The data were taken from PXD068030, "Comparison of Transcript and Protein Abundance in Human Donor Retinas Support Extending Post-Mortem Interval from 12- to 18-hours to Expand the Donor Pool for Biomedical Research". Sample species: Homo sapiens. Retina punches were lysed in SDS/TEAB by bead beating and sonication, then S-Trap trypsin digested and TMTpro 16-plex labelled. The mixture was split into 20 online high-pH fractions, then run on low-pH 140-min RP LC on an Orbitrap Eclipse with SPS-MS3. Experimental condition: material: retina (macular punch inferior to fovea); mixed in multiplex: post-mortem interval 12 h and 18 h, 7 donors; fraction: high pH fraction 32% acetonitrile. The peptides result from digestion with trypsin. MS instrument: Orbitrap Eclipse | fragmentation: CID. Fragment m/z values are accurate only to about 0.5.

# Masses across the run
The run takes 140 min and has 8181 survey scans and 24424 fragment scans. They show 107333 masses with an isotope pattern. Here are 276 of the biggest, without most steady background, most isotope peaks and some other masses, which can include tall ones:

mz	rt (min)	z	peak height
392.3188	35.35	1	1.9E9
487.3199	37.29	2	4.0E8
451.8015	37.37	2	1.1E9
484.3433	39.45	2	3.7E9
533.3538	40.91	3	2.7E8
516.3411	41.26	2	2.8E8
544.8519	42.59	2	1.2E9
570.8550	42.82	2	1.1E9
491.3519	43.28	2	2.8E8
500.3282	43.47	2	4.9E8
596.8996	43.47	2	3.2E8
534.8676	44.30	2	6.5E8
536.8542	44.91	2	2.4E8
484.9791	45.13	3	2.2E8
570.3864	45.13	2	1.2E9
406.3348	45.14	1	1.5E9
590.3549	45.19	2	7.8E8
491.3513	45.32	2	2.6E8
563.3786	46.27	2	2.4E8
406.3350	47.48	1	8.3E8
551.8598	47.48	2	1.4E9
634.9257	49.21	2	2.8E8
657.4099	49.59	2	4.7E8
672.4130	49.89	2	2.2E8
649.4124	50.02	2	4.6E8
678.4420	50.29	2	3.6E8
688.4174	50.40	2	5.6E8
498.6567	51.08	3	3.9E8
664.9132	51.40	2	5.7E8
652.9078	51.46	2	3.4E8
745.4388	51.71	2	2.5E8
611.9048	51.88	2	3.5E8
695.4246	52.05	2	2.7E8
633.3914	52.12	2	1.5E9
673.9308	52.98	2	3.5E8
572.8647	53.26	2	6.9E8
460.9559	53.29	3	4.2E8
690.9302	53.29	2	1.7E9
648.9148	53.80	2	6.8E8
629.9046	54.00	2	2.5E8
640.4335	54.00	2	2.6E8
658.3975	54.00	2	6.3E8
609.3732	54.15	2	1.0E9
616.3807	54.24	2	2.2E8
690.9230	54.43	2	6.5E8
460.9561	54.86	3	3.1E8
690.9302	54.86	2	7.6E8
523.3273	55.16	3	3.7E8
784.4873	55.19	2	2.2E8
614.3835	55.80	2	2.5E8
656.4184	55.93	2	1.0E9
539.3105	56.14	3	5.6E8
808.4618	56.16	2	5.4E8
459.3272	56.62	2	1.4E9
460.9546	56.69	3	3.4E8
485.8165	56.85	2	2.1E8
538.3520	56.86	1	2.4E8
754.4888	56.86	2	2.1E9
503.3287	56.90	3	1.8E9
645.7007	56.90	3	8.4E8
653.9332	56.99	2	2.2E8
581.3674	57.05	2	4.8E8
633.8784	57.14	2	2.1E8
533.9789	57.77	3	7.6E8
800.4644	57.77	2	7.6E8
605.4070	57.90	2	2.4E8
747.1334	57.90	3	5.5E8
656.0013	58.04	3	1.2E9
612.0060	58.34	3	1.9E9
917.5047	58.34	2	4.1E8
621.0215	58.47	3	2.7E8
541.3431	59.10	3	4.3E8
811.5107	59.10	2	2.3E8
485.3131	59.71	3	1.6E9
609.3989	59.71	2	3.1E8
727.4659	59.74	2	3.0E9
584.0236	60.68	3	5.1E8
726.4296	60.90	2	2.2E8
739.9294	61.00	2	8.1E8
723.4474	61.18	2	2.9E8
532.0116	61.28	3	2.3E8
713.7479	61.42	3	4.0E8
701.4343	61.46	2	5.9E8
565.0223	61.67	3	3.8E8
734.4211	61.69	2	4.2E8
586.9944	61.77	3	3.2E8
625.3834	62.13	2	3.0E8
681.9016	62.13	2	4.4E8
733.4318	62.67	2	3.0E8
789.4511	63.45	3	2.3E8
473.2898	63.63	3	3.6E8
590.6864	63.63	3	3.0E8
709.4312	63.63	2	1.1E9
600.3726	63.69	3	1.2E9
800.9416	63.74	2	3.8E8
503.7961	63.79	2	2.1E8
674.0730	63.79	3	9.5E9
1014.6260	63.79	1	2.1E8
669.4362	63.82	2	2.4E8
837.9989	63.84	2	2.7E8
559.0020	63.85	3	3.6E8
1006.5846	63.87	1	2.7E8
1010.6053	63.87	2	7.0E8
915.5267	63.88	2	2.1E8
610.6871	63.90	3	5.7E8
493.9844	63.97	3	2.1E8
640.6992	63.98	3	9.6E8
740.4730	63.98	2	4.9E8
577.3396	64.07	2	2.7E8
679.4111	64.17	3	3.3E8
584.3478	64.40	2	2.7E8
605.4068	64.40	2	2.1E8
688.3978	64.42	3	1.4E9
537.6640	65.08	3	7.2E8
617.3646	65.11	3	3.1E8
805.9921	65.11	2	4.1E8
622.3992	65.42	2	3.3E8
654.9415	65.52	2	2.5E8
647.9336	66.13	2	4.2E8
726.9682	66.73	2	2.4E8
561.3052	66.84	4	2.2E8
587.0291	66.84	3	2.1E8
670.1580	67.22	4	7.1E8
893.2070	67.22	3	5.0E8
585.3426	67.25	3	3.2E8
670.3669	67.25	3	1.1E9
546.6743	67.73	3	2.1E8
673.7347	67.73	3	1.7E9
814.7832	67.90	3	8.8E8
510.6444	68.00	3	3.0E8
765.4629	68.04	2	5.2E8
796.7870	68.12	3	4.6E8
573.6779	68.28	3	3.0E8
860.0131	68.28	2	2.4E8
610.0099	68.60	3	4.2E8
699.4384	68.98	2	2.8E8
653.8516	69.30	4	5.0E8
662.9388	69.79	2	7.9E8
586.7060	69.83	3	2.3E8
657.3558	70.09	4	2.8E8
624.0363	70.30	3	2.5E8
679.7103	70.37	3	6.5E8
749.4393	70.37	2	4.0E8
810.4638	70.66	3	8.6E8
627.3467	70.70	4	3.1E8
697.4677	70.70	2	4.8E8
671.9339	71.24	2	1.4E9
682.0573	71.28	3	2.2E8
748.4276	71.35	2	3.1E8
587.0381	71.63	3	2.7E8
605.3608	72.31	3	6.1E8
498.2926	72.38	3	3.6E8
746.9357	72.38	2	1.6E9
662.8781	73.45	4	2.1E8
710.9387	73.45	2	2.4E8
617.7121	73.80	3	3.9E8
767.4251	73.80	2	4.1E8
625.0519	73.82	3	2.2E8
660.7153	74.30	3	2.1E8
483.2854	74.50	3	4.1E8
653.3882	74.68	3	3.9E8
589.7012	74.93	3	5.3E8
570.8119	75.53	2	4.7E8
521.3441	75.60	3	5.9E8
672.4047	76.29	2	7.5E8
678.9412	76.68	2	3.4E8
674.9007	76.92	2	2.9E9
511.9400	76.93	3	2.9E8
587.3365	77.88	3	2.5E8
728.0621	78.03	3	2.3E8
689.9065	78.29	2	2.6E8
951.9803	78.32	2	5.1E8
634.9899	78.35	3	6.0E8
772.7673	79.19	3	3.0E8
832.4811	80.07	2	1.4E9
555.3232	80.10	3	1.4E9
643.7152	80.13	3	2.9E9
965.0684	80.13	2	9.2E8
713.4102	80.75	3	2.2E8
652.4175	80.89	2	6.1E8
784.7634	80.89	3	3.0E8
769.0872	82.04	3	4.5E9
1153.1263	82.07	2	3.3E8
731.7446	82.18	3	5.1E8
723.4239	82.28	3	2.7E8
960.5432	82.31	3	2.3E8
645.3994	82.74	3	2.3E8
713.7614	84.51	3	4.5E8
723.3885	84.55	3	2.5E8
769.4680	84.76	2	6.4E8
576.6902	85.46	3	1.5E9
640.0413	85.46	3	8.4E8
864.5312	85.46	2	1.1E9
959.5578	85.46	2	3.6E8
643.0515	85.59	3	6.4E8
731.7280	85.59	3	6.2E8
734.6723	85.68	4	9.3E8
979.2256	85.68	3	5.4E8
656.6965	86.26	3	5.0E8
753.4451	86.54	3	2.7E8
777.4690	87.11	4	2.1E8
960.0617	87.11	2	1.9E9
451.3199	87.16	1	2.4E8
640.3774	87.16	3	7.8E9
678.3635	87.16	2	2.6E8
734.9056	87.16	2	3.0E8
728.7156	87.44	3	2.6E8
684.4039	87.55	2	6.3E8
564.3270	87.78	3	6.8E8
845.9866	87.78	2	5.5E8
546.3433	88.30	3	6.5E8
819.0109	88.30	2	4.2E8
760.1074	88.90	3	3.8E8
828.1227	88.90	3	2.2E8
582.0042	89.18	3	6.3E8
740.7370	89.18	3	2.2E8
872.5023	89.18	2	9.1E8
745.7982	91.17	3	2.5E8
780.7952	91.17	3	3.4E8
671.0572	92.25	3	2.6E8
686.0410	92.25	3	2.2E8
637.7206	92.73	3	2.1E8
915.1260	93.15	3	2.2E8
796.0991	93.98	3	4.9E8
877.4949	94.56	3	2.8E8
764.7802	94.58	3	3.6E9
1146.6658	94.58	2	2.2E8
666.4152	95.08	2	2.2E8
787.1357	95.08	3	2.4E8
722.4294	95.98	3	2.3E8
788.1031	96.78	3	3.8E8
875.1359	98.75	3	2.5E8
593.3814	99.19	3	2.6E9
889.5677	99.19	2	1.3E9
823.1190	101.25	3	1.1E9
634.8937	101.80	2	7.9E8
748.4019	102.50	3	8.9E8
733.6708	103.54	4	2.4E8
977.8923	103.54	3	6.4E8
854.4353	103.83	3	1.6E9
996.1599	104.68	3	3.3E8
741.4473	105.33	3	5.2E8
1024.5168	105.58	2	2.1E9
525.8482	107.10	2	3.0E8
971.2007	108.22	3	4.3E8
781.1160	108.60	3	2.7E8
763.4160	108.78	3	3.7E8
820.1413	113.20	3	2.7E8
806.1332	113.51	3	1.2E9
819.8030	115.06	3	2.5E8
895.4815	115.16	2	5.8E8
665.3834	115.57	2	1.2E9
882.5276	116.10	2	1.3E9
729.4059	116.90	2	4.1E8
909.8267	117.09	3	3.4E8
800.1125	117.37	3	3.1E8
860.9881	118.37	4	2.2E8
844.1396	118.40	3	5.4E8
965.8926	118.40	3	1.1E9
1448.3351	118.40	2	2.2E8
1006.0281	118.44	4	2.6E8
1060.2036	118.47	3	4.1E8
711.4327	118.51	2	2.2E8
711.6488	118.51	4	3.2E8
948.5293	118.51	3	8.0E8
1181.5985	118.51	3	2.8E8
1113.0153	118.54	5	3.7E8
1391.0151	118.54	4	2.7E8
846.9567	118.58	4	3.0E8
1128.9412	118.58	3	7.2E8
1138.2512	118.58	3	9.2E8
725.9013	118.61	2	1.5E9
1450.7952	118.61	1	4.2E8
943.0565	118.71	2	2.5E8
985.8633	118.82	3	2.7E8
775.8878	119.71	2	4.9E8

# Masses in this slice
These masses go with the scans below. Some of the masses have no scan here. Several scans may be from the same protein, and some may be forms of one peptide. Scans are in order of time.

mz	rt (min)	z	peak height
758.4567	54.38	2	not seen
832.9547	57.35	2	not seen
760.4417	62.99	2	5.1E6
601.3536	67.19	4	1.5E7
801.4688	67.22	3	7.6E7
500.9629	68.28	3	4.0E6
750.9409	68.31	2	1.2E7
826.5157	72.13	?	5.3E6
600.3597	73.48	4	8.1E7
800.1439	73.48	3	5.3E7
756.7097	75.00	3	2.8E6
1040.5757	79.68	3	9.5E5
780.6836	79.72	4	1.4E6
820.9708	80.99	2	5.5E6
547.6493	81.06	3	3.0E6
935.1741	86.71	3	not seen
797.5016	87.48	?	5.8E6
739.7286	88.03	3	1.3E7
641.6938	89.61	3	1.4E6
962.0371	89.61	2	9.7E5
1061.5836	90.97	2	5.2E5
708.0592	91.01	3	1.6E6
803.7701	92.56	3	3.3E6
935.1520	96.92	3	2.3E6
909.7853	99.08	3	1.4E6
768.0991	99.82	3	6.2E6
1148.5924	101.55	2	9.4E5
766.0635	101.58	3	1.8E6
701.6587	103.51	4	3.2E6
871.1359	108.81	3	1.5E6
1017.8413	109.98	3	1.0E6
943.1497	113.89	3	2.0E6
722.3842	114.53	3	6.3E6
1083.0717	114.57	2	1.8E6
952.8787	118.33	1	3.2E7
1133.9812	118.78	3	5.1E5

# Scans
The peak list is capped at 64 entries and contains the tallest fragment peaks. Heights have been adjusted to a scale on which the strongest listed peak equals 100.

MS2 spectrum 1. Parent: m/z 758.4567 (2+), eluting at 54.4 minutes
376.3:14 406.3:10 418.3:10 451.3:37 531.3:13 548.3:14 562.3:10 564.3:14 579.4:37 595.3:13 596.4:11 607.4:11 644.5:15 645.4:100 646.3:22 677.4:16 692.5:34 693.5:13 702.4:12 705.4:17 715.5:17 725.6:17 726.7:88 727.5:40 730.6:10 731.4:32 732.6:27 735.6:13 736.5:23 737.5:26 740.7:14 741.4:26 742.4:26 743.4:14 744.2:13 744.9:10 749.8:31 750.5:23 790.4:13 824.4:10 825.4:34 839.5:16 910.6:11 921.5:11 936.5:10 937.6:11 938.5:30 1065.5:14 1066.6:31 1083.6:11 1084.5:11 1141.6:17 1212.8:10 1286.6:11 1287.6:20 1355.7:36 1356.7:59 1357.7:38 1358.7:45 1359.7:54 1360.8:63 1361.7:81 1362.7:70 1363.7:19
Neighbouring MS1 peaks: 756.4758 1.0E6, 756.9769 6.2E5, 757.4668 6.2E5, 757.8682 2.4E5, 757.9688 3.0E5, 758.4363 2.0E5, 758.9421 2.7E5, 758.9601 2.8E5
Suggested sequence: [TMTpro]-TTGILMGSK[TMTpro] (90%)
From: Endosome/lysosome-associated apoptosis and autophagy regulator family member 2 (ELAPOR2, A8MWY0)
Assignments: 726.7 is y4, 727.5 is y4 iso1, 451.3 is y1, 749.8 is p-H2O(2+), 677.4 is b4, 839.5 is y5, 1065.5 is b8, 564.3 is b3, 595.3 is y3, 790.4 is b5, 921.5 is b6, 406.3 is b1

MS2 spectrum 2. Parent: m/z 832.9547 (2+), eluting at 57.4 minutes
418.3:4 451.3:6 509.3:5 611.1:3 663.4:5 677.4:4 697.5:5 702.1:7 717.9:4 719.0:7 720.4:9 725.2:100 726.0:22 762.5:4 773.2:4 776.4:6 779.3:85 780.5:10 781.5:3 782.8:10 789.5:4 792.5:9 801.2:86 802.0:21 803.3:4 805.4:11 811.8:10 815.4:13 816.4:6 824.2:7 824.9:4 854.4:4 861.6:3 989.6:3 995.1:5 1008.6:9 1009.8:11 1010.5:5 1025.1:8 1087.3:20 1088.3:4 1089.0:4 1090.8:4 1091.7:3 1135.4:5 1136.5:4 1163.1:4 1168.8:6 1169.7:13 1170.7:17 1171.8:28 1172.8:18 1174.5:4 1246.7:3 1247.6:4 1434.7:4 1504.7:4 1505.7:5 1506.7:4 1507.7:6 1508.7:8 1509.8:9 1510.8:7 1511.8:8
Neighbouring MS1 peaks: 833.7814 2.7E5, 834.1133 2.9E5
Suggested sequence: [TMTpro]-LFM[Oxidation]EMNQK[TMTpro] (35%); [TMTpro]-ITAWYAEHRGR selected as M+1 (5%); [TMTpro]-LFMEM[Oxidation]NQK[TMTpro] (5%); other (55%)
From: Serine/threonine-protein phosphatase 2A 56 kDa regulatory subunit delta isoform (PPP2R5D, Q14738) (or a close relative), if the peptide is right
Assignments for the first candidate: 451.3 is y1, 418.3 is b1, 1247.6 is y7

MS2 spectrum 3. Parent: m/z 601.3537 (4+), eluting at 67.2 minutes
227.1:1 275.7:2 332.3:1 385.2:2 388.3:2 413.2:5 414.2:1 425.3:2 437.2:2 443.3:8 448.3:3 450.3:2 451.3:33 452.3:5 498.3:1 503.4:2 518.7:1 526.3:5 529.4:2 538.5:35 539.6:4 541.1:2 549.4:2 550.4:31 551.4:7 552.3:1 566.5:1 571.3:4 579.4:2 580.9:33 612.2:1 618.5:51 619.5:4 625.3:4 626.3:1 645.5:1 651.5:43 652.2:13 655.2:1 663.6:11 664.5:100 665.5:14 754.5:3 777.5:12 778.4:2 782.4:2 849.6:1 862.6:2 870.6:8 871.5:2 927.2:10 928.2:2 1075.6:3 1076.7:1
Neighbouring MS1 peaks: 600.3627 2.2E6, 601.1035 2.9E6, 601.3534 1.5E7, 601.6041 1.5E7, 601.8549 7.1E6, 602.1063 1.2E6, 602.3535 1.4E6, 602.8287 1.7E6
Suggested sequence: [TMTpro]-TC[Carbamidomethyl]TDIK[TMTpro]PEWLVK[TMTpro] (99%)
From: ATP-dependent RNA helicase DHX15 (DHX15, O43143)
Assignments: 664.5 is b6(2+), 538.5 is y6(2+), 451.3 is y1, 550.4 is y2, 777.5 is b8(2+), 663.6 is y3, 927.2 is b10(2+), 870.6 is b9(2+), 551.4 is y2 iso1, 452.3 is y1 iso1, 1075.6 is y6, 754.5 is y7(2+), 448.3 is b5(2+), 529.4 is y6-H2O(2+), 782.4 is b4, 425.3 is y4(2+), 1076.7 is y6 iso1

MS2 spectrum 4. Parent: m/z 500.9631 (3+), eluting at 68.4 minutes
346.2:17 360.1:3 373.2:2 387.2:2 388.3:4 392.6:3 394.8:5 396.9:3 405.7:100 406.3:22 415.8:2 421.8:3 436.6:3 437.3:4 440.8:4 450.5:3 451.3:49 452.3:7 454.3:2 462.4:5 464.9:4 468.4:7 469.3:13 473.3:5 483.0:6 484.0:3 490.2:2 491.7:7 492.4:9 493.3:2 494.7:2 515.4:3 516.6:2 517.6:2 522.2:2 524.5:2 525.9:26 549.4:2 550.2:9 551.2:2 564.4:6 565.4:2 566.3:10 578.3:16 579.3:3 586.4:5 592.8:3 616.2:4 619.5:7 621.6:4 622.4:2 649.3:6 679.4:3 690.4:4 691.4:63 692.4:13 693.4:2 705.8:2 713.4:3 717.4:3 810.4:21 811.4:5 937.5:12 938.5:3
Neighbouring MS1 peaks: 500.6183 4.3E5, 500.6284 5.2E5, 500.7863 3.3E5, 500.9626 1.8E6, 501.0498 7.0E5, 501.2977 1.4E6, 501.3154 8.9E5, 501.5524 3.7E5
Suggested sequence: [TMTpro]-C[Carbamidomethyl]ILPFDK[TMTpro] (99%)
From: SRA stem-loop-interacting RNA-binding protein, mitochondrial (SLIRP, Q9GZT3)
Assignments: 405.7 is y4(2+), 691.4 is b3, 451.3 is y1, 525.9 is b6(2+), 810.4 is y4, 346.2 is b3(2+), 578.3 is b2, 692.4 is b3 iso1, 566.3 is y2, 550.2 is a2, 452.3 is y1 iso1, 811.4 is y4 iso1, 437.3 is a1, 713.4 is y3, 579.3 is b2 iso1

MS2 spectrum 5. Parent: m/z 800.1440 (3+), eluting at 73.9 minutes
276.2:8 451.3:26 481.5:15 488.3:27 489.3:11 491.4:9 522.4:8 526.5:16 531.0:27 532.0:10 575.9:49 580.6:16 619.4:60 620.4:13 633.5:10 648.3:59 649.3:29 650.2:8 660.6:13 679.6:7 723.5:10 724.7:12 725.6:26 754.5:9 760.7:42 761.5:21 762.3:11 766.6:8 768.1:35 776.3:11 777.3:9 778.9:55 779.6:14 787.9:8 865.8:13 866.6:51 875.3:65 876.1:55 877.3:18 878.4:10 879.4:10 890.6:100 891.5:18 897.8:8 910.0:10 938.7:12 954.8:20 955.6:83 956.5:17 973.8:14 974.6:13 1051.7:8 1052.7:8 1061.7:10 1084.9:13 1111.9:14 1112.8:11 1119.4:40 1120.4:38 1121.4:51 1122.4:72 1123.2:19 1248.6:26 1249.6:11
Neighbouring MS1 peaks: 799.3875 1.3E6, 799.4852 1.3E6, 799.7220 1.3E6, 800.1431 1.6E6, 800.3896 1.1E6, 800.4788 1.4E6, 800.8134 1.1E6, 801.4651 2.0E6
Suggested sequence: [TMTpro]-WLSAEIEDVK[TMTpro]PAK[TMTpro] (99%)
From: NADH dehydrogenase [ubiquinone] 1 alpha subcomplex subunit 9, mitochondrial (NDUFA9, Q16795)
Assignments: 890.6 is b10(2+), 619.4 is y3, 575.9 is y5(2+), 451.3 is y1, 1248.6 is b8, 954.8 is y12(2+), 526.5 is y4(2+), 620.4 is y3 iso1, 1249.6 is b8 iso1, 633.5 is y6(2+), 754.5 is y8(2+), 491.4 is b1, 522.4 is y2, 1051.7 is y4

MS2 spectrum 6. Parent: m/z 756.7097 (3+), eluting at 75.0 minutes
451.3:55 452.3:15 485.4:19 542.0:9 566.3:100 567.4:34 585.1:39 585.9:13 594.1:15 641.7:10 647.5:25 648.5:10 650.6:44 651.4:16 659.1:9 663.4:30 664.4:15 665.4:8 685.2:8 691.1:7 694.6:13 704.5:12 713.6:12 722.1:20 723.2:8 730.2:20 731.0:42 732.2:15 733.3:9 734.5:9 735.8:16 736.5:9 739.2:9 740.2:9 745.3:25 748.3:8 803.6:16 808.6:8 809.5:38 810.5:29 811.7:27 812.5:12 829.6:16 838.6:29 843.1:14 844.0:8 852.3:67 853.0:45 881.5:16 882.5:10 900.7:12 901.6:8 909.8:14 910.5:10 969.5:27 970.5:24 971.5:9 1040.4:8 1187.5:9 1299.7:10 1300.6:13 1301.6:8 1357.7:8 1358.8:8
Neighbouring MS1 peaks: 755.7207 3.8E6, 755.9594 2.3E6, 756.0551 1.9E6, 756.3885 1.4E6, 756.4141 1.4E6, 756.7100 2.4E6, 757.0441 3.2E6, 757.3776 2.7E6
Suggested sequence: [TMTpro]-GMGLSMGTM[Oxidation]IC[Carbamidomethyl]GWDK[TMTpro] (90%); [TMTpro]-GMGLSM[Oxidation]GTMIC[Carbamidomethyl]GWDK[TMTpro] (5%)
The doubt is over which residue is modified.
From: Proteasome subunit beta type-5 (PSMB5, P28074)
Assignments for the first candidate: 566.3 is y2, 852.3 is b13(2+), 451.3 is y1, 650.6 is b10(2+), 585.1 is b9-H2O(2+), 809.5 is y4, 567.4 is y2 iso1, 663.4 is b4, 969.5 is y5, 485.4 is y5(2+), 881.5 is b6, 803.6 is y11(2+), 452.3 is y1 iso1, 664.4 is b4 iso1, 594.1 is b9(2+), 694.6 is y9(2+), 1299.7 is b10, 882.5 is b6 iso1

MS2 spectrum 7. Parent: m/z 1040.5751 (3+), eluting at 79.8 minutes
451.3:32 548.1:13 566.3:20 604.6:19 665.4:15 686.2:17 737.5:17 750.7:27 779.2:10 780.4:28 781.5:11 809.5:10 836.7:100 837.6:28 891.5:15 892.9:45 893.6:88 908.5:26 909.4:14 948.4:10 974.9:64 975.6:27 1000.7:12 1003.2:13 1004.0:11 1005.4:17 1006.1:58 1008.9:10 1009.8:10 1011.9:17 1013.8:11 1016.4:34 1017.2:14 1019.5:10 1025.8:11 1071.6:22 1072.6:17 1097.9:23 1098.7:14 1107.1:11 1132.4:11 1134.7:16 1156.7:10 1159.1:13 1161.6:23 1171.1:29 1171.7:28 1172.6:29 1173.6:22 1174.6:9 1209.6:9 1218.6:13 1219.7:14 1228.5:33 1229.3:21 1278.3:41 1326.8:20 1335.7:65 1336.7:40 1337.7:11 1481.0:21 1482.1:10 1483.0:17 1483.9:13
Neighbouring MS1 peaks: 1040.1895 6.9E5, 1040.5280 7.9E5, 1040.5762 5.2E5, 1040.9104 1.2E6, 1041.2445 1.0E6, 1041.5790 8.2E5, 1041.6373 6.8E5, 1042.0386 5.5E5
Suggested sequence: [TMTpro]-K[TMTpro]PFIIYEGDIYTYQDVDK[TMTpro] (99%)
From: Long-chain fatty acid transport protein 6 (SLC27A6, Q9Y2P4)
Assignments: 836.7 is b9(2+), 1335.7 is y8, 974.9 is b11(2+), 892.9 is b10(2+), 1336.7 is y8 iso1, 1228.5 is b15(2+), 451.3 is y1, 1172.6 is y7, 780.4 is y4, 750.7 is b7(2+), 908.5 is y5, 1071.6 is y6, 1173.6 is y7 iso1, 566.3 is y2, 604.6 is b5(2+), 686.2 is b6(2+), 737.5 is b1, 1072.6 is y6 iso1, 1134.7 is y16-H2O(2+), 665.4 is y3, 891.5 is y5-NH3, 909.4 is y5 iso1, 548.1 is b4(2+), 781.5 is y4 iso1, 1013.8 is y14(2+), 779.2 is b8(2+)

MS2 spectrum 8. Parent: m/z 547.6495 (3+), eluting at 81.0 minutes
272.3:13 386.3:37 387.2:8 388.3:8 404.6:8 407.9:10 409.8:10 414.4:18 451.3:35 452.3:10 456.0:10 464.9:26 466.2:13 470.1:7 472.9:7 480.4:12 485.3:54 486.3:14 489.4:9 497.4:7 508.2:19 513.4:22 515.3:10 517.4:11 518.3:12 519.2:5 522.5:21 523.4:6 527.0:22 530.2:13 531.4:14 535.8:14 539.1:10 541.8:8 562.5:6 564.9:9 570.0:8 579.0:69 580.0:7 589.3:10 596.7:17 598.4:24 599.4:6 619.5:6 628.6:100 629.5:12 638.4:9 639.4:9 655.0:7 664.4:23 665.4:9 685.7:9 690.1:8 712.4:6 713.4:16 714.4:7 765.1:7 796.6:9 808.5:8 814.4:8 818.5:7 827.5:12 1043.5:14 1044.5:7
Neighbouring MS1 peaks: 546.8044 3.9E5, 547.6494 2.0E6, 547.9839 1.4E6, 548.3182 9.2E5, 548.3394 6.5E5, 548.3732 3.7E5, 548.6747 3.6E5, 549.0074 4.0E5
Suggested sequence: [TMTpro]-VLFYTDLVNPR (99%)
From: Nidogen-2 (NID2, Q14112)
Assignments: 628.6 is b8(2+), 579.0 is b7(2+), 485.3 is y4, 386.3 is y3, 464.9 is b5(2+), 598.4 is y5, 664.4 is b3, 513.4 is b6-H2O(2+), 522.5 is b6(2+), 713.4 is y6, 1043.5 is b6, 486.3 is y4 iso1, 272.3 is y2, 480.4 is y8-H2O(2+), 827.5 is b4, 517.4 is b2, 456.0 is b5-H2O(2+), 407.9 is y7(2+), 665.4 is b3 iso1, 489.4 is a2 or y8(2+), 685.7 is b9(2+), 814.4 is y7, 387.2 is y3 iso1, 541.8 is p-H2O(3+), 570.0 is b7-H2O(2+), 1044.5 is b6 iso1, 714.4 is y6 iso1, 599.4 is y5 iso1

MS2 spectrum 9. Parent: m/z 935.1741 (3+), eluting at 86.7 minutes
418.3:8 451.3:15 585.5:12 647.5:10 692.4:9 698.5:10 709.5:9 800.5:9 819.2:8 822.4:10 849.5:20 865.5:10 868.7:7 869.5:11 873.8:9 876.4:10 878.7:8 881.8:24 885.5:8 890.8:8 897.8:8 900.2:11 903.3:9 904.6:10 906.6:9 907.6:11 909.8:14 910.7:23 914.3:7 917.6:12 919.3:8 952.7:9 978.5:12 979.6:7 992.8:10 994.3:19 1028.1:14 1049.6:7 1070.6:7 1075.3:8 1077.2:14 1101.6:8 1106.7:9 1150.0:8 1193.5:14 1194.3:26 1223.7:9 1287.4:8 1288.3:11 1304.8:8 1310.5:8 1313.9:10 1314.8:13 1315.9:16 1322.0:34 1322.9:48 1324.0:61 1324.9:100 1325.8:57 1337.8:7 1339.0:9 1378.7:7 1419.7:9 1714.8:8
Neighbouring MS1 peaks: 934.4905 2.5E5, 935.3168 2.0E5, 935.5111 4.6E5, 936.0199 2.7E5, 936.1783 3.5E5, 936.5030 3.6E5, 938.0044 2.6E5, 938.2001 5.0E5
Suggested sequence: [TMTpro]-LSSSGIWANTSPEAELFPALRPR (90%)
From: Tripartite motif-containing protein 26 (TRIM26, Q12899)
Assignments: 1322.0 is b10, 849.5 is b6 or y15(2+), 1193.5 is y22(2+), 978.5 is y17(2+), 585.5 is y10(2+), 698.5 is y12(2+), 709.5 is y6, 692.4 is y6-NH3, 1106.7 is b8 or y20(2+), 1304.8 is b10-NH3, 1150.0 is y21(2+), 418.3 is b1, 1378.7 is y12-NH3

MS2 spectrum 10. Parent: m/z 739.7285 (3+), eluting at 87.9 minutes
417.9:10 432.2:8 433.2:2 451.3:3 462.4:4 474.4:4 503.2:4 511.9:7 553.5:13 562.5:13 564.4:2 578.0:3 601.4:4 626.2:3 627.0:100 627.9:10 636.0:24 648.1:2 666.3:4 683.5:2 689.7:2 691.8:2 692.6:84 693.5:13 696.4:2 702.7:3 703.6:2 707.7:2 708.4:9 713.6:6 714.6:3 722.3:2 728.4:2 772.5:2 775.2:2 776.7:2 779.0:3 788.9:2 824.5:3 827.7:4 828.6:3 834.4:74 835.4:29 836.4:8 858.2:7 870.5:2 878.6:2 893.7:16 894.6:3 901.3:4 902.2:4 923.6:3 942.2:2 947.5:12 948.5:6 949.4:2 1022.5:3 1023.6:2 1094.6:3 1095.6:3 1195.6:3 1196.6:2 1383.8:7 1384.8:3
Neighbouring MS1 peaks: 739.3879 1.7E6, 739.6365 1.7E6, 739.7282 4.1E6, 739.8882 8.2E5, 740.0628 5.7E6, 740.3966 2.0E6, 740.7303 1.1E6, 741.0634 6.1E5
Suggested sequence: [TMTpro]-VYEQVVTFLPAYAC[Carbamidomethyl]PR (99%)
From: Long-chain fatty acid transport protein 6 (SLC27A6, Q9Y2P4)
Assignments: 627.0 is b8-H2O(2+), 692.6 is b9(2+), 834.4 is y7, 835.4 is y7 iso1, 636.0 is b8(2+), 893.7 is b13(2+), 562.5 is b7(2+), 947.5 is y8, 417.9 is y7(2+), 432.2 is y3, 1383.8 is b9, 948.5 is y8 iso1, 503.2 is y4, 666.3 is y5, 474.4 is y8(2+), 1384.8 is b9 iso1, 1195.6 is y10, 1094.6 is y9, 923.6 is b5, 824.5 is b4, 433.2 is y3 iso1, 648.1 is y11(2+), 1196.6 is y10 iso1, 696.4 is b3

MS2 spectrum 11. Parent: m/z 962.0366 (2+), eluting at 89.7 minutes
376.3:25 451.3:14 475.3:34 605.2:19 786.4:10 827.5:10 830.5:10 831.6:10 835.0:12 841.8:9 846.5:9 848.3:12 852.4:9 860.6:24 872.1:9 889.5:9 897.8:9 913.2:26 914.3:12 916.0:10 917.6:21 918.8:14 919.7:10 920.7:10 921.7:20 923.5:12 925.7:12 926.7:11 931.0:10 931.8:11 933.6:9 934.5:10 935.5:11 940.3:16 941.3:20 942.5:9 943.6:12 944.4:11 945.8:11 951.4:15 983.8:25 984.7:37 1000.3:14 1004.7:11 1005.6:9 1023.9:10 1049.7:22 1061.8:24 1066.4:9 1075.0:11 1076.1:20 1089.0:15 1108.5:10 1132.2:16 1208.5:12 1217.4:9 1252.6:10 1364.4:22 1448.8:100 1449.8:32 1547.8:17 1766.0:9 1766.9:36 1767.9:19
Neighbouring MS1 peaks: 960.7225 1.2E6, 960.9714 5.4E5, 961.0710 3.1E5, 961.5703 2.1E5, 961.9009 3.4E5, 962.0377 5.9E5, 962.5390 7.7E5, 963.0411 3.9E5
Suggested sequence: [TMTpro]-AVPVWDVLASGYVSR (90%)
From: Epiplakin (EPPK1, P58107)
Assignments: 1448.8 is y13, 475.3 is b2, 1449.8 is y13 iso1, 376.3 is b1, 1547.8 is y14, 951.4 is y9, 1252.6 is y11, 934.5 is y9-NH3, 1066.4 is y10, 852.4 is y8

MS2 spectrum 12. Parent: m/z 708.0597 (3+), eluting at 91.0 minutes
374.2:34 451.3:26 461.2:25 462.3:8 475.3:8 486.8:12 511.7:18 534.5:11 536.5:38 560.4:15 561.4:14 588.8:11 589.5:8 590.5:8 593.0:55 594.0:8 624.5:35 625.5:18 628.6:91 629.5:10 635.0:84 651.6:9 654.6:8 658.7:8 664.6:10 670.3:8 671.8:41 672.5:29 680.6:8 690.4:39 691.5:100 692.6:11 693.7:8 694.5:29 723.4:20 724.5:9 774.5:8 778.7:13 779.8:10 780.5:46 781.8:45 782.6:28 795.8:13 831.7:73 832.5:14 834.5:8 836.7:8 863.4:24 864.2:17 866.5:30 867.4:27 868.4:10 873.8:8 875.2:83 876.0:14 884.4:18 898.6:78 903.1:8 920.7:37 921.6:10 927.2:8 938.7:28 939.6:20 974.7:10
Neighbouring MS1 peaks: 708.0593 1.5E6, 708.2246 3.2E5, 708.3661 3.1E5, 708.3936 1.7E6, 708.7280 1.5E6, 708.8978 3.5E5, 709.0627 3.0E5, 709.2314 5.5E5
Suggested sequence: [TMTpro]-AVPVWDVLASGYVSGAAR (99%)
From: Epiplakin (EPPK1, P58107)
Assignments: 691.5 is b11-H2O(2+), 628.6 is b9(2+), 875.2 is b14(2+), 831.7 is b13(2+), 780.5 is y8, 781.8 is b12(2+), 671.8 is b10(2+), 374.2 is y4, 461.2 is y5, 723.4 is y7, 560.4 is y6, 974.7 is b17(2+), 724.5 is y7 iso1, 475.3 is b2, 462.3 is y5 iso1

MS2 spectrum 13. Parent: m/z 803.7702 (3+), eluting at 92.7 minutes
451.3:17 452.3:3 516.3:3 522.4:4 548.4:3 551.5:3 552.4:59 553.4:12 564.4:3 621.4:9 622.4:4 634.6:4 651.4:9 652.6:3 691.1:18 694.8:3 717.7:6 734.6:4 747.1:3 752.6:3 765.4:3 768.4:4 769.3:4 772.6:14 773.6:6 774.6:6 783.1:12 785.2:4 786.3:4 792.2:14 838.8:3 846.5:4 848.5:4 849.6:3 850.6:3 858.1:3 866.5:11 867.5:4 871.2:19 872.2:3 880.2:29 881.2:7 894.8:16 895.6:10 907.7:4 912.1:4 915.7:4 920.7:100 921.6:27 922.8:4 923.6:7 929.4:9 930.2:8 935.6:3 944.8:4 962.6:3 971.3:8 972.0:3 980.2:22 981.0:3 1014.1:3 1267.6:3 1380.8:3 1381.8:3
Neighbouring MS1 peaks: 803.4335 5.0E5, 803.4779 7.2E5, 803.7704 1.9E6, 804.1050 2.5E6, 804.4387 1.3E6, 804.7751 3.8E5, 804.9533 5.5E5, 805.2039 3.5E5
Suggested sequence: [TMTpro]-LWADTFGGDLYNTVTK[TMTpro] (99%)
From: Voltage-dependent calcium channel subunit alpha-2/delta-4 (CACNA2D4, Q7Z3S7)
Assignments: 920.7 is b14-H2O(2+), 552.4 is y2, 880.2 is b13(2+), 980.2 is b15(2+), 871.2 is b13-H2O(2+), 691.1 is b10(2+), 451.3 is y1, 894.8 is y14-H2O(2+) or y14-NH3(2+), 772.6 is b11(2+), 553.4 is y2 iso1, 866.5 is y5, 651.4 is y3, 929.4 is b14(2+), 971.3 is b15-H2O(2+), 848.5 is y5-H2O, 867.5 is y5 iso1, 752.6 is y4, 1380.8 is b10, 452.3 is y1 iso1, 1267.6 is b9, 1381.8 is b10 iso1, 652.6 is y3 iso1

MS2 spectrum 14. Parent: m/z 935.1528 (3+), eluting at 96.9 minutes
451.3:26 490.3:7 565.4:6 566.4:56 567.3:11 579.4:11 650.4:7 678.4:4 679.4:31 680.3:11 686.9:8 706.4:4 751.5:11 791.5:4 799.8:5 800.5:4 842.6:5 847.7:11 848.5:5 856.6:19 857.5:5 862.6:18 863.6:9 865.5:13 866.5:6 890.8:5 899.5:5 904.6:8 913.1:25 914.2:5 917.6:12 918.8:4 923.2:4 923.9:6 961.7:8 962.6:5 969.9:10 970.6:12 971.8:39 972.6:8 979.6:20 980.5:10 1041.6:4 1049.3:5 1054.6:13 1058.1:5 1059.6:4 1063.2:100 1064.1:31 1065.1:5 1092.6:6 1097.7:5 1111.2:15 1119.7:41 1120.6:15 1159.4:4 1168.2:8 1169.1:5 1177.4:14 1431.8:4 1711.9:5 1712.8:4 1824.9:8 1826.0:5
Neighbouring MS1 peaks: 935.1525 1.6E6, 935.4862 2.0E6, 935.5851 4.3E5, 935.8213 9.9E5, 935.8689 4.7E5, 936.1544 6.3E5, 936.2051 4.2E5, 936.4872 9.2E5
Suggested sequence: [TMTpro]-M[Oxidation]PTVDDILEQVGESGWFQK[TMTpro] (50%); other (50%)
From: Solute carrier family 22 member 1 (SLC22A1, O15245), if the peptide is right
Assignments: 451.3 is y1, 913.1 is y13(2+), 979.6 is b6, 856.6 is y12(2+), 1177.4 is b18(2+), 865.5 is b13-H2O(2+), 970.6 is y14(2+), 847.7 is y12-H2O(2+), 579.4 is y2, 980.5 is b6 iso1, 1824.9 is y13, 650.4 is b3, 1092.6 is b7, 799.8 is y11(2+), 1711.9 is y12, 1826.0 is y13 iso1, 1712.8 is y12 iso1

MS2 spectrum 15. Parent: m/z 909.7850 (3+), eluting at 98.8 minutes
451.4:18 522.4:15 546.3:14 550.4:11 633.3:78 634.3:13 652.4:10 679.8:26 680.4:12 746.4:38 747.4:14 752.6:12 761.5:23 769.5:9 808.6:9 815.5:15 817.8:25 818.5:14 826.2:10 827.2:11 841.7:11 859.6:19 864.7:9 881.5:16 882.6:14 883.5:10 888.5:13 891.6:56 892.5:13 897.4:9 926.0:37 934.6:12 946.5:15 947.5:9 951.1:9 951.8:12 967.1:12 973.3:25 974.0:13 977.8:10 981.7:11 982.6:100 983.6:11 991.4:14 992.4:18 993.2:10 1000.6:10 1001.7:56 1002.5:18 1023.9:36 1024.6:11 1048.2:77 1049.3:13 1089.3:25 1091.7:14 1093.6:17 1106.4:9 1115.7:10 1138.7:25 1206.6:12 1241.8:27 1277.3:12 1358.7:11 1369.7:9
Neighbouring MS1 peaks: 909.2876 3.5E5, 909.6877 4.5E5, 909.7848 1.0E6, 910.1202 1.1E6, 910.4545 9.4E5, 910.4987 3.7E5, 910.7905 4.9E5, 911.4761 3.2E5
Suggested sequence: [TMTpro]-ALYYWNNEYIM[Oxidation]SLISDNAAR (99%)
From: Serine/threonine-protein phosphatase 2A 56 kDa regulatory subunit delta isoform (PPP2R5D, Q14738)
Assignments: 982.6 is b13-H2O(2+), 633.3 is y6, 1048.2 is b14(2+), 1001.7 is b5, 891.6 is b11(2+), 746.4 is y7, 926.0 is b12-H2O(2+), 1241.8 is b18(2+), 859.6 is y8, 1002.5 is b5 iso1, 1093.6 is y10, 946.5 is y9, 815.5 is b4, 546.3 is y5, 747.4 is y7 iso1, 1091.7 is b15(2+), 634.3 is y6 iso1, 1206.6 is y11, 1277.3 is b19(2+), 1358.7 is b8, 652.4 is b3, 1115.7 is b6, 947.5 is y9 iso1, 1369.7 is y12

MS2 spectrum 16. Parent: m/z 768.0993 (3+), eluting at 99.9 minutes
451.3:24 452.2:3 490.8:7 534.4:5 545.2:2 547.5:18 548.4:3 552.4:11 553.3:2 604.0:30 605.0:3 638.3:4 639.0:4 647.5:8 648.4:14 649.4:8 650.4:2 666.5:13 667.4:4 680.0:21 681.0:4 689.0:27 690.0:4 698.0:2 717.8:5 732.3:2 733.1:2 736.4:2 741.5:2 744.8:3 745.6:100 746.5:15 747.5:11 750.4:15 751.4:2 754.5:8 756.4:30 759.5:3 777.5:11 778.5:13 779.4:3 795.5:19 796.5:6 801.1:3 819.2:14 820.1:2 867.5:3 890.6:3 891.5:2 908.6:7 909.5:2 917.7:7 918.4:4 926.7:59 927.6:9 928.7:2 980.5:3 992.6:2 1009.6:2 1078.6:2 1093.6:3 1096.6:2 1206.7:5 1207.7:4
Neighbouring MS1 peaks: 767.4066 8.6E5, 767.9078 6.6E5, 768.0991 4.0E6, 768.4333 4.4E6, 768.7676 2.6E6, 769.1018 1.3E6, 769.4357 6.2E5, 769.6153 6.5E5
Suggested sequence: [TMTpro]-GSTGMEILLSTLENTK[TMTpro] (99%)
From: Cytosolic carboxypeptidase 1 (AGTPBP1, Q9UPW5)
Assignments: 745.6 is b12-H2O(2+), 926.7 is b15(2+), 604.0 is b9(2+), 689.0 is b11-H2O(2+), 451.3 is y1, 795.5 is y4, 547.5 is b8(2+), 819.2 is b13(2+), 648.4 is y3-H2O, 666.5 is y3, 778.5 is y4-NH3, 777.5 is y4-H2O, 552.4 is y2, 647.5 is b10(2+), 754.5 is b12(2+), 908.6 is y5, 796.5 is y4 iso1, 1206.7 is b9, 534.4 is y2-H2O, 667.4 is y3 iso1, 1207.7 is b9 iso1, 452.2 is y1 iso1, 779.4 is y4-NH3 iso1, 890.6 is y5-H2O, 1093.6 is b8, 980.5 is b7, 1078.6 is y7-H2O, 909.5 is y5 iso1, 553.3 is y2 iso1, 1096.6 is y7, 1009.6 is y6

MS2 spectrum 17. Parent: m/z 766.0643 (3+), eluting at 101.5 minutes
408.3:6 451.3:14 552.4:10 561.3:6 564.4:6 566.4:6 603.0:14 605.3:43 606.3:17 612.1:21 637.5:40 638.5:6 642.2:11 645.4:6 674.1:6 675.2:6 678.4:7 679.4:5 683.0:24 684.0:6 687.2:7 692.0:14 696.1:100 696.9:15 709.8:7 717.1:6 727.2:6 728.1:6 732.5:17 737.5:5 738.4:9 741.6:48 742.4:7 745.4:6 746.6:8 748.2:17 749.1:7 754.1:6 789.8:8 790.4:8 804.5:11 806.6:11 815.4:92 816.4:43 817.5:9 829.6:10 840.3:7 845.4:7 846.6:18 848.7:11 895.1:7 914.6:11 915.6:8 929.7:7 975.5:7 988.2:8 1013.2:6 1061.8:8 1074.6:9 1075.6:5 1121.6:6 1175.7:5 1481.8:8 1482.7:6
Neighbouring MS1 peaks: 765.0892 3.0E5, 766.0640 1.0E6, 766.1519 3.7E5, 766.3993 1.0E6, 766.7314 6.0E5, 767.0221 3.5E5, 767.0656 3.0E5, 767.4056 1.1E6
Suggested sequence: [TMTpro]-VWDVSTETC[Carbamidomethyl]VPLPWFR (90%)
From: Aladin (AAAS, Q9NRG9)
Assignments: 815.4 is y6, 741.6 is b10(2+), 605.3 is y4, 816.4 is y6 iso1, 683.0 is b9-H2O(2+), 612.1 is b8(2+), 846.6 is b12(2+), 732.5 is b10-H2O(2+), 606.3 is y4 iso1, 603.0 is b8-H2O(2+), 692.0 is b9(2+), 914.6 is y7, 804.5 is b4, 1074.6 is y8, 789.8 is b11(2+), 1481.8 is b10, 988.2 is b14(2+), 915.6 is y7 iso1, 1061.8 is b15(2+), 895.1 is b13(2+), 408.3 is y6(2+), 1121.6 is b7, 1482.7 is b10 iso1, 1175.7 is y9, 1075.6 is y8 iso1

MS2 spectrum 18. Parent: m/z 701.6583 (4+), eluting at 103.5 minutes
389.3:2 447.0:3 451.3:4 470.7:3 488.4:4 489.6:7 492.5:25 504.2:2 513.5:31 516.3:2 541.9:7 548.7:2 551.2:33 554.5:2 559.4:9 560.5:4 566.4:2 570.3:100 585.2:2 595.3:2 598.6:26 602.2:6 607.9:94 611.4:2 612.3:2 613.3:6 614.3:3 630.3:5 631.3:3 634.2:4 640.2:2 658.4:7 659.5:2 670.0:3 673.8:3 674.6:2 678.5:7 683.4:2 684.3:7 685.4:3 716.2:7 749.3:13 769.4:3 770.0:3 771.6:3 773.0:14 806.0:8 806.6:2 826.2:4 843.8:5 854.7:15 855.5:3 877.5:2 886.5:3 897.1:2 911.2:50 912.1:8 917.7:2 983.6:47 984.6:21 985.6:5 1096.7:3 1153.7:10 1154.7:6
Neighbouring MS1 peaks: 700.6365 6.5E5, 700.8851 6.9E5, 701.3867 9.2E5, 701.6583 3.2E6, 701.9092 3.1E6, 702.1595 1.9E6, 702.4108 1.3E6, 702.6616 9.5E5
Suggested sequence: [TMTpro]-RDELLAQHAAGALGLPDLVAVLTR (98%)
From: Epiplakin (EPPK1, P58107)
Assignments: 570.3 is b14(3+), 607.9 is b15(3+), 911.2 is b15(2+), 983.6 is y9, 551.2 is b13(3+), 513.5 is b12(3+), 492.5 is y9(2+), 984.6 is y9 iso1, 854.7 is b14(2+), 773.0 is b20(3+), 749.3 is b19(3+), 1153.7 is y11, 559.4 is y5, 658.4 is y6, 1154.7 is y11 iso1, 826.2 is b13(2+), 560.5 is y5 iso1, 488.4 is y4, 771.6 is y7, 886.5 is y8, 1096.7 is y10, 389.3 is y3, 659.5 is y6 iso1

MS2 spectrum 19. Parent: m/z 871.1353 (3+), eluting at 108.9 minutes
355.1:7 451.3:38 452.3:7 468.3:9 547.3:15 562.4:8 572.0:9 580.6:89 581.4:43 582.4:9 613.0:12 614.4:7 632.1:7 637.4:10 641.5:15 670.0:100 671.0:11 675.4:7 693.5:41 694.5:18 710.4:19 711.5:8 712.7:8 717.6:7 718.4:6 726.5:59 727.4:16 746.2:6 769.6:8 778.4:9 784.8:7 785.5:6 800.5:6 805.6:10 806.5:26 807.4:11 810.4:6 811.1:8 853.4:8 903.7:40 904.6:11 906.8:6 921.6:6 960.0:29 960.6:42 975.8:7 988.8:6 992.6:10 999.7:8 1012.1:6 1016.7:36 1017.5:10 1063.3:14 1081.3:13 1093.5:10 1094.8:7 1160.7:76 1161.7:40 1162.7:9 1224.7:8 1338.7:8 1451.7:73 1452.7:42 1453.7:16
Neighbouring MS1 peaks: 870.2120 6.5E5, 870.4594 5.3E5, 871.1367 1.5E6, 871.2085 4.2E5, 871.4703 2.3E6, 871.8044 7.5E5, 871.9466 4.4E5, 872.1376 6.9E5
Suggested sequence: [TMTpro]-IC[Carbamidomethyl]AEWEMGGLPAWLLEK[TMTpro] (99%)
From: Beta-galactosidase (GLB1, P16278)
Assignments: 670.0 is b9(2+), 1160.7 is y7, 1451.7 is b10, 726.5 is b10(2+), 1452.7 is b10 iso1, 693.5 is y3, 1161.7 is y7 iso1, 903.7 is b13(2+), 451.3 is y1, 1016.7 is b15(2+), 960.0 is b14(2+), 806.5 is y4, 641.5 is b8(2+), 547.3 is b6(2+), 1081.3 is b16(2+), 613.0 is b7(2+), 807.4 is y4 iso1, 637.4 is y8(2+), 1093.5 is b6, 992.6 is y5, 778.4 is b4, 1224.7 is b7, 562.4 is y2-H2O, 1338.7 is b9, 452.3 is y1 iso1, 717.6 is b10-H2O(2+), 675.4 is y3-H2O, 810.4 is b12(2+)

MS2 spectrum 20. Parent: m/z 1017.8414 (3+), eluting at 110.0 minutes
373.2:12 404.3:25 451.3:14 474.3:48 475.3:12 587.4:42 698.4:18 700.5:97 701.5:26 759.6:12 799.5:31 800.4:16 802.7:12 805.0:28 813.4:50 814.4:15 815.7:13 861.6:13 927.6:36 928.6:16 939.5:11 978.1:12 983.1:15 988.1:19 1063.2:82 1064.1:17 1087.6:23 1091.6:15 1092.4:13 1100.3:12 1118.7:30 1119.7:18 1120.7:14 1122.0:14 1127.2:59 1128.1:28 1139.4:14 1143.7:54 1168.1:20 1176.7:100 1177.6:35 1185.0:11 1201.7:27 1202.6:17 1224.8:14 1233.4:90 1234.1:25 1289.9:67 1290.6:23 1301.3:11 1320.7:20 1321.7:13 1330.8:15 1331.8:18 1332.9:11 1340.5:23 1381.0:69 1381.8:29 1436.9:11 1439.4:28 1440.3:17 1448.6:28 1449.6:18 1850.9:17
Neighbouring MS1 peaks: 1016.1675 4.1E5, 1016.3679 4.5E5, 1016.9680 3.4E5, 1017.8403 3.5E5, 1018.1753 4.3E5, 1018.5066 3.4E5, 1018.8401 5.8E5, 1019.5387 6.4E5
Suggested sequence: [TMTpro]-VFFDPC[Carbamidomethyl]SYQC[Carbamidomethyl]LENC[Carbamidomethyl]GAVLLTVVR (99%)
From: Sodium/calcium exchanger 3 (SLC8A3, P57103)
Assignments: 1176.7 is b17(2+), 700.5 is y6, 1233.4 is b18(2+), 1063.2 is b14(2+), 1381.0 is b21-H2O(2+), 1289.9 is b19(2+), 1127.2 is b16(2+), 813.4 is b4, 474.3 is y4, 587.4 is y5, 927.6 is y9, 799.5 is y7, 1448.6 is b9, 805.0 is b10(2+), 1439.4 is b22(2+), 1201.7 is y11, 701.5 is y6 iso1, 404.3 is b1, 1340.5 is b20(2+), 1087.6 is y10, 1320.7 is b8, 1449.6 is b9 iso1, 698.4 is b3, 1202.6 is y11 iso1, 1850.9 is b12, 800.4 is y7 iso1, 928.6 is y9 iso1, 1091.6 is b15(2+), 983.1 is b13(2+), 814.4 is b4 iso1, 1330.8 is y12, 1321.7 is b8 iso1, 861.6 is b11(2+), 802.7 is y14(2+), 475.3 is y4 iso1, 373.2 is y3

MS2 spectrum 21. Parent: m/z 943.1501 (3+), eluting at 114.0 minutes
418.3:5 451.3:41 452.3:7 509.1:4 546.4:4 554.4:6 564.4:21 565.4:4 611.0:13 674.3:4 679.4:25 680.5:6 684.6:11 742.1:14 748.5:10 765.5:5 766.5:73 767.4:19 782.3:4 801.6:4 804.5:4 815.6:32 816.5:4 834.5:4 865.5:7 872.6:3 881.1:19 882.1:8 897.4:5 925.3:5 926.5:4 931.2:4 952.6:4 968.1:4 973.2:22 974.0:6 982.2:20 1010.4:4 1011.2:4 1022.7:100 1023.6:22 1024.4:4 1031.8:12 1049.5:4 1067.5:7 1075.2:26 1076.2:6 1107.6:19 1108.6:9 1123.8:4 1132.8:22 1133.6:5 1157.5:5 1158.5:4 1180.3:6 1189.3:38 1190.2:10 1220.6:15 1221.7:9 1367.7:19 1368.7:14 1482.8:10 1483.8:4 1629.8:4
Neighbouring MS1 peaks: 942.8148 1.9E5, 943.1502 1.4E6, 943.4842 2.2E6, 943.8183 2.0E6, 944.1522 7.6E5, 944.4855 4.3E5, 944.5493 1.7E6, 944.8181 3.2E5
Suggested sequence: [TMTpro]-LQQC[Carbamidomethyl]C[Carbamidomethyl]ILFDFMDSVSDLK[TMTpro] (99%)
From: Serine/threonine-protein phosphatase 2A 56 kDa regulatory subunit alpha isoform (PPP2R5A, Q15172)
Assignments: 1022.7 is b14-H2O(2+), 766.5 is y4, 451.3 is y1, 1189.3 is b17(2+), 815.6 is b10(2+), 1075.2 is b15(2+), 679.4 is y3, 973.2 is b13-H2O(2+), 1132.8 is b16(2+) or y16-H2O(2+), 564.4 is y2, 982.2 is b13(2+), 1107.6 is b6, 1367.7 is b8, 881.1 is b11(2+), 767.4 is y4 iso1, 1220.6 is b7, 742.1 is b9(2+), 1368.7 is b8 iso1, 611.0 is b7(2+), 1031.8 is b14(2+), 684.6 is b8(2+), 1482.8 is b9, 748.5 is y4-H2O, 1221.7 is b7 iso1, 1108.6 is b6 iso1, 865.5 is y5, 1067.5 is y7, 452.3 is y1 iso1, 680.5 is y3 iso1, 418.3 is b1, 1483.8 is b9 iso1, 804.5 is y11(2+), 565.4 is y2 iso1, 834.5 is b4, 674.3 is b3, 1629.8 is b10, 952.6 is y6, 1049.5 is y7-H2O

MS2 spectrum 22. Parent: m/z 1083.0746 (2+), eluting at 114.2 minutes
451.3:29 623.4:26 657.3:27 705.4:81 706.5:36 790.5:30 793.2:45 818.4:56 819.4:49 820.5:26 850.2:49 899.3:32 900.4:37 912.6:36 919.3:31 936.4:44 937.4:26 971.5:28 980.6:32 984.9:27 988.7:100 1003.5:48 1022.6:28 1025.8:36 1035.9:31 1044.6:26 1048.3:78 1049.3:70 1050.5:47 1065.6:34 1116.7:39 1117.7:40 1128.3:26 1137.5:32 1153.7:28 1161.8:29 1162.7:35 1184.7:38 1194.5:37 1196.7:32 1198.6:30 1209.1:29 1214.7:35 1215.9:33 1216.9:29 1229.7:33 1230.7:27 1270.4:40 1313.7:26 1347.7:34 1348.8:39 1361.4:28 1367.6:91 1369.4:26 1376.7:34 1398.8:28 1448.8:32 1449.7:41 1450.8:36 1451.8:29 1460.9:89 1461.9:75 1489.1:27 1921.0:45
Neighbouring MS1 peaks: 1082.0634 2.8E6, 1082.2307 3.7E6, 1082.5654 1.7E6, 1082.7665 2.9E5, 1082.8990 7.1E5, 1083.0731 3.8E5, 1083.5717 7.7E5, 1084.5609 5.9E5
Suggested sequence: [TMTpro]-PMGDLGQLLFLEWDAR (85%); other (15%)
From: NADH dehydrogenase [ubiquinone] 1 alpha subcomplex subunit 9, mitochondrial (NDUFA9, Q16795)
Assignments: 1460.9 is y12, 705.4 is b4, 1461.9 is y12 iso1, 818.4 is b5, 1003.5 is b7, 936.4 is y7, 1116.7 is b8, 706.5 is b4 iso1, 1162.7 is y9, 1347.7 is y11, 1376.7 is b10, 1229.7 is b9, 1230.7 is b9 iso1, 937.4 is y7 iso1

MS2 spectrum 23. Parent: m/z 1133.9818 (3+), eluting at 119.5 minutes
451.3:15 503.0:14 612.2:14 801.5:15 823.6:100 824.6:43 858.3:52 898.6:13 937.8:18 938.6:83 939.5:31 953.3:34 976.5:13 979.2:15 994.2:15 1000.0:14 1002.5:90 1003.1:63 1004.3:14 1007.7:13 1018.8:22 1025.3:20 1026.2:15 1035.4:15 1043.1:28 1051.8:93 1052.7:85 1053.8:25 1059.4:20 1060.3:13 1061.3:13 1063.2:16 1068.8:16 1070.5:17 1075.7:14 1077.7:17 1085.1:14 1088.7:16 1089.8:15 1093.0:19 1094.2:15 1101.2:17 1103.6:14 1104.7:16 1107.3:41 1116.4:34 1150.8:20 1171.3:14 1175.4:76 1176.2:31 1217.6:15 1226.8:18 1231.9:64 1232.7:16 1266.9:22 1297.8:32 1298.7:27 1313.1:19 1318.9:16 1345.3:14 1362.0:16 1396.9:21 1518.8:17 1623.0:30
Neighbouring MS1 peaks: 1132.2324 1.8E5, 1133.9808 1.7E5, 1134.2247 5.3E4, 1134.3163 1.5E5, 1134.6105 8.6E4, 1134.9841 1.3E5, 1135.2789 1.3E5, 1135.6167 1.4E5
Suggested sequence: [TMTpro]-VVVSTNIAETSLTIDGVVFVIDPGFAK[TMTpro] (90%)
From: ATP-dependent RNA helicase DHX15 (DHX15, O43143)
Assignments: 823.6 is y5, 1051.8 is y7 or b18(2+), 1002.5 is b17(2+), 938.6 is y6, 1175.4 is b20(2+), 1231.9 is b21(2+), 858.3 is b14-H2O(2+), 824.6 is y5 iso1, 953.3 is b16(2+), 1297.8 is y9, 939.5 is y6 iso1, 1043.1 is b18-H2O(2+), 1298.7 is y9 iso1, 1396.9 is y10, 1150.8 is y8, 1518.8 is b12, 1318.9 is b10, 1088.7 is b8, 451.3 is y1, 801.5 is b13-H2O(2+), 1217.6 is b9

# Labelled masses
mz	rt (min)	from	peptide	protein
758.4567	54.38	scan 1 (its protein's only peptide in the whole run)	[TMTpro]-TTGILMGSK[TMTpro]	ELAPOR2 (rests on one peptide)
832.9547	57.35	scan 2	[TMTpro]-LFM[Oxidation]EMNQK[TMTpro] (only a guess)	PPP2R5D (or a close relative), if the peptide is right
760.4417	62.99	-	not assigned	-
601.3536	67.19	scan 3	[TMTpro]-TC[Carbamidomethyl]TDIK[TMTpro]PEWLVK[TMTpro]	DHX15
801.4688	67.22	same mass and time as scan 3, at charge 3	[TMTpro]-TC[Carbamidomethyl]TDIK[TMTpro]PEWLVK[TMTpro]	DHX15
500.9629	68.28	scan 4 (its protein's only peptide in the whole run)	[TMTpro]-C[Carbamidomethyl]ILPFDK[TMTpro]	SLIRP (rests on one peptide)
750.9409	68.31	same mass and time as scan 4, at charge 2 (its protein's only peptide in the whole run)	[TMTpro]-C[Carbamidomethyl]ILPFDK[TMTpro]	SLIRP (rests on one peptide)
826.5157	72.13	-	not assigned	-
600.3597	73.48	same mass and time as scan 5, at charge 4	[TMTpro]-WLSAEIEDVK[TMTpro]PAK[TMTpro]	NDUFA9
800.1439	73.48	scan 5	[TMTpro]-WLSAEIEDVK[TMTpro]PAK[TMTpro]	NDUFA9
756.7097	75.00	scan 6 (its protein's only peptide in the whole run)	[TMTpro]-GMGLSMGTM[Oxidation]IC[Carbamidomethyl]GWDK[TMTpro] (site uncertain)	PSMB5 (rests on one peptide)
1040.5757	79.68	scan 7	[TMTpro]-K[TMTpro]PFIIYEGDIYTYQDVDK[TMTpro]	SLC27A6
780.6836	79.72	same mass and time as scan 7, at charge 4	[TMTpro]-K[TMTpro]PFIIYEGDIYTYQDVDK[TMTpro]	SLC27A6
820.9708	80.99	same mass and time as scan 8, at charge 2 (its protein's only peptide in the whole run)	[TMTpro]-VLFYTDLVNPR	NID2 (rests on one peptide)
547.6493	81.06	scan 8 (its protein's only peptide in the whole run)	[TMTpro]-VLFYTDLVNPR	NID2 (rests on one peptide)
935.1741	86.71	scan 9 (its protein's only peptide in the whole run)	[TMTpro]-LSSSGIWANTSPEAELFPALRPR	TRIM26 (rests on one peptide)
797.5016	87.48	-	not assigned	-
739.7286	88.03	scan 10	[TMTpro]-VYEQVVTFLPAYAC[Carbamidomethyl]PR	SLC27A6
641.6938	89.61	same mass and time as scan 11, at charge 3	[TMTpro]-AVPVWDVLASGYVSR	EPPK1
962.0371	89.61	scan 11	[TMTpro]-AVPVWDVLASGYVSR	EPPK1
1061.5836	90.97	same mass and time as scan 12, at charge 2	[TMTpro]-AVPVWDVLASGYVSGAAR	EPPK1
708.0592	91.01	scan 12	[TMTpro]-AVPVWDVLASGYVSGAAR	EPPK1
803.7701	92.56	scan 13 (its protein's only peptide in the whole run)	[TMTpro]-LWADTFGGDLYNTVTK[TMTpro]	CACNA2D4 (rests on one peptide)
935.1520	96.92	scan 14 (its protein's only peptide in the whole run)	[TMTpro]-M[Oxidation]PTVDDILEQVGESGWFQK[TMTpro] (uncertain)	SLC22A1, if the peptide is right (rests on one peptide)
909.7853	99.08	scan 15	[TMTpro]-ALYYWNNEYIM[Oxidation]SLISDNAAR	PPP2R5D
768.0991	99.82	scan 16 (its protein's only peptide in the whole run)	[TMTpro]-GSTGMEILLSTLENTK[TMTpro]	AGTPBP1 (rests on one peptide)
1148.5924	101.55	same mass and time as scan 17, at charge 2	[TMTpro]-VWDVSTETC[Carbamidomethyl]VPLPWFR	AAAS
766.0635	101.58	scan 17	[TMTpro]-VWDVSTETC[Carbamidomethyl]VPLPWFR	AAAS
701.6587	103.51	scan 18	[TMTpro]-RDELLAQHAAGALGLPDLVAVLTR	EPPK1
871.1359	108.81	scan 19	[TMTpro]-IC[Carbamidomethyl]AEWEMGGLPAWLLEK[TMTpro]	GLB1
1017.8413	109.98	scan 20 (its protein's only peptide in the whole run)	[TMTpro]-VFFDPC[Carbamidomethyl]SYQC[Carbamidomethyl]LENC[Carbamidomethyl]GAVLLTVVR	SLC8A3 (rests on one peptide)
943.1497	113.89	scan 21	[TMTpro]-LQQC[Carbamidomethyl]C[Carbamidomethyl]ILFDFMDSVSDLK[TMTpro]	PPP2R5A
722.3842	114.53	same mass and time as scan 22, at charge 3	[TMTpro]-PMGDLGQLLFLEWDAR	NDUFA9
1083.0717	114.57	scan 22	[TMTpro]-PMGDLGQLLFLEWDAR	NDUFA9
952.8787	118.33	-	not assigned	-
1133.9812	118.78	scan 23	[TMTpro]-VVVSTNIAETSLTIDGVVFVIDPGFAK[TMTpro]	DHX15

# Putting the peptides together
- Scans 3 and 23: 2 peptides of ATP-dependent RNA helicase DHX15 (DHX15, O43143). These scans cover residues 417-443 and 749-760 of its 795 residues.
- Scans 5 and 22: 2 peptides of NADH dehydrogenase [ubiquinone] 1 alpha subcomplex subunit 9, mitochondrial (NDUFA9, Q16795). These scans cover residues 96-111 and 361-373 of its 377 residues.
- Scans 7 and 10: 2 peptides of Long-chain fatty acid transport protein 6 (SLC27A6, Q9Y2P4). These scans cover residues 70-87 and 541-556 of its 619 residues.
- Scans 11, 12 and 18: 3 peptides of Epiplakin (EPPK1, P58107). These scans cover residues 2533-2547, 2673-2696 and 4670-4687 of its 5088 residues.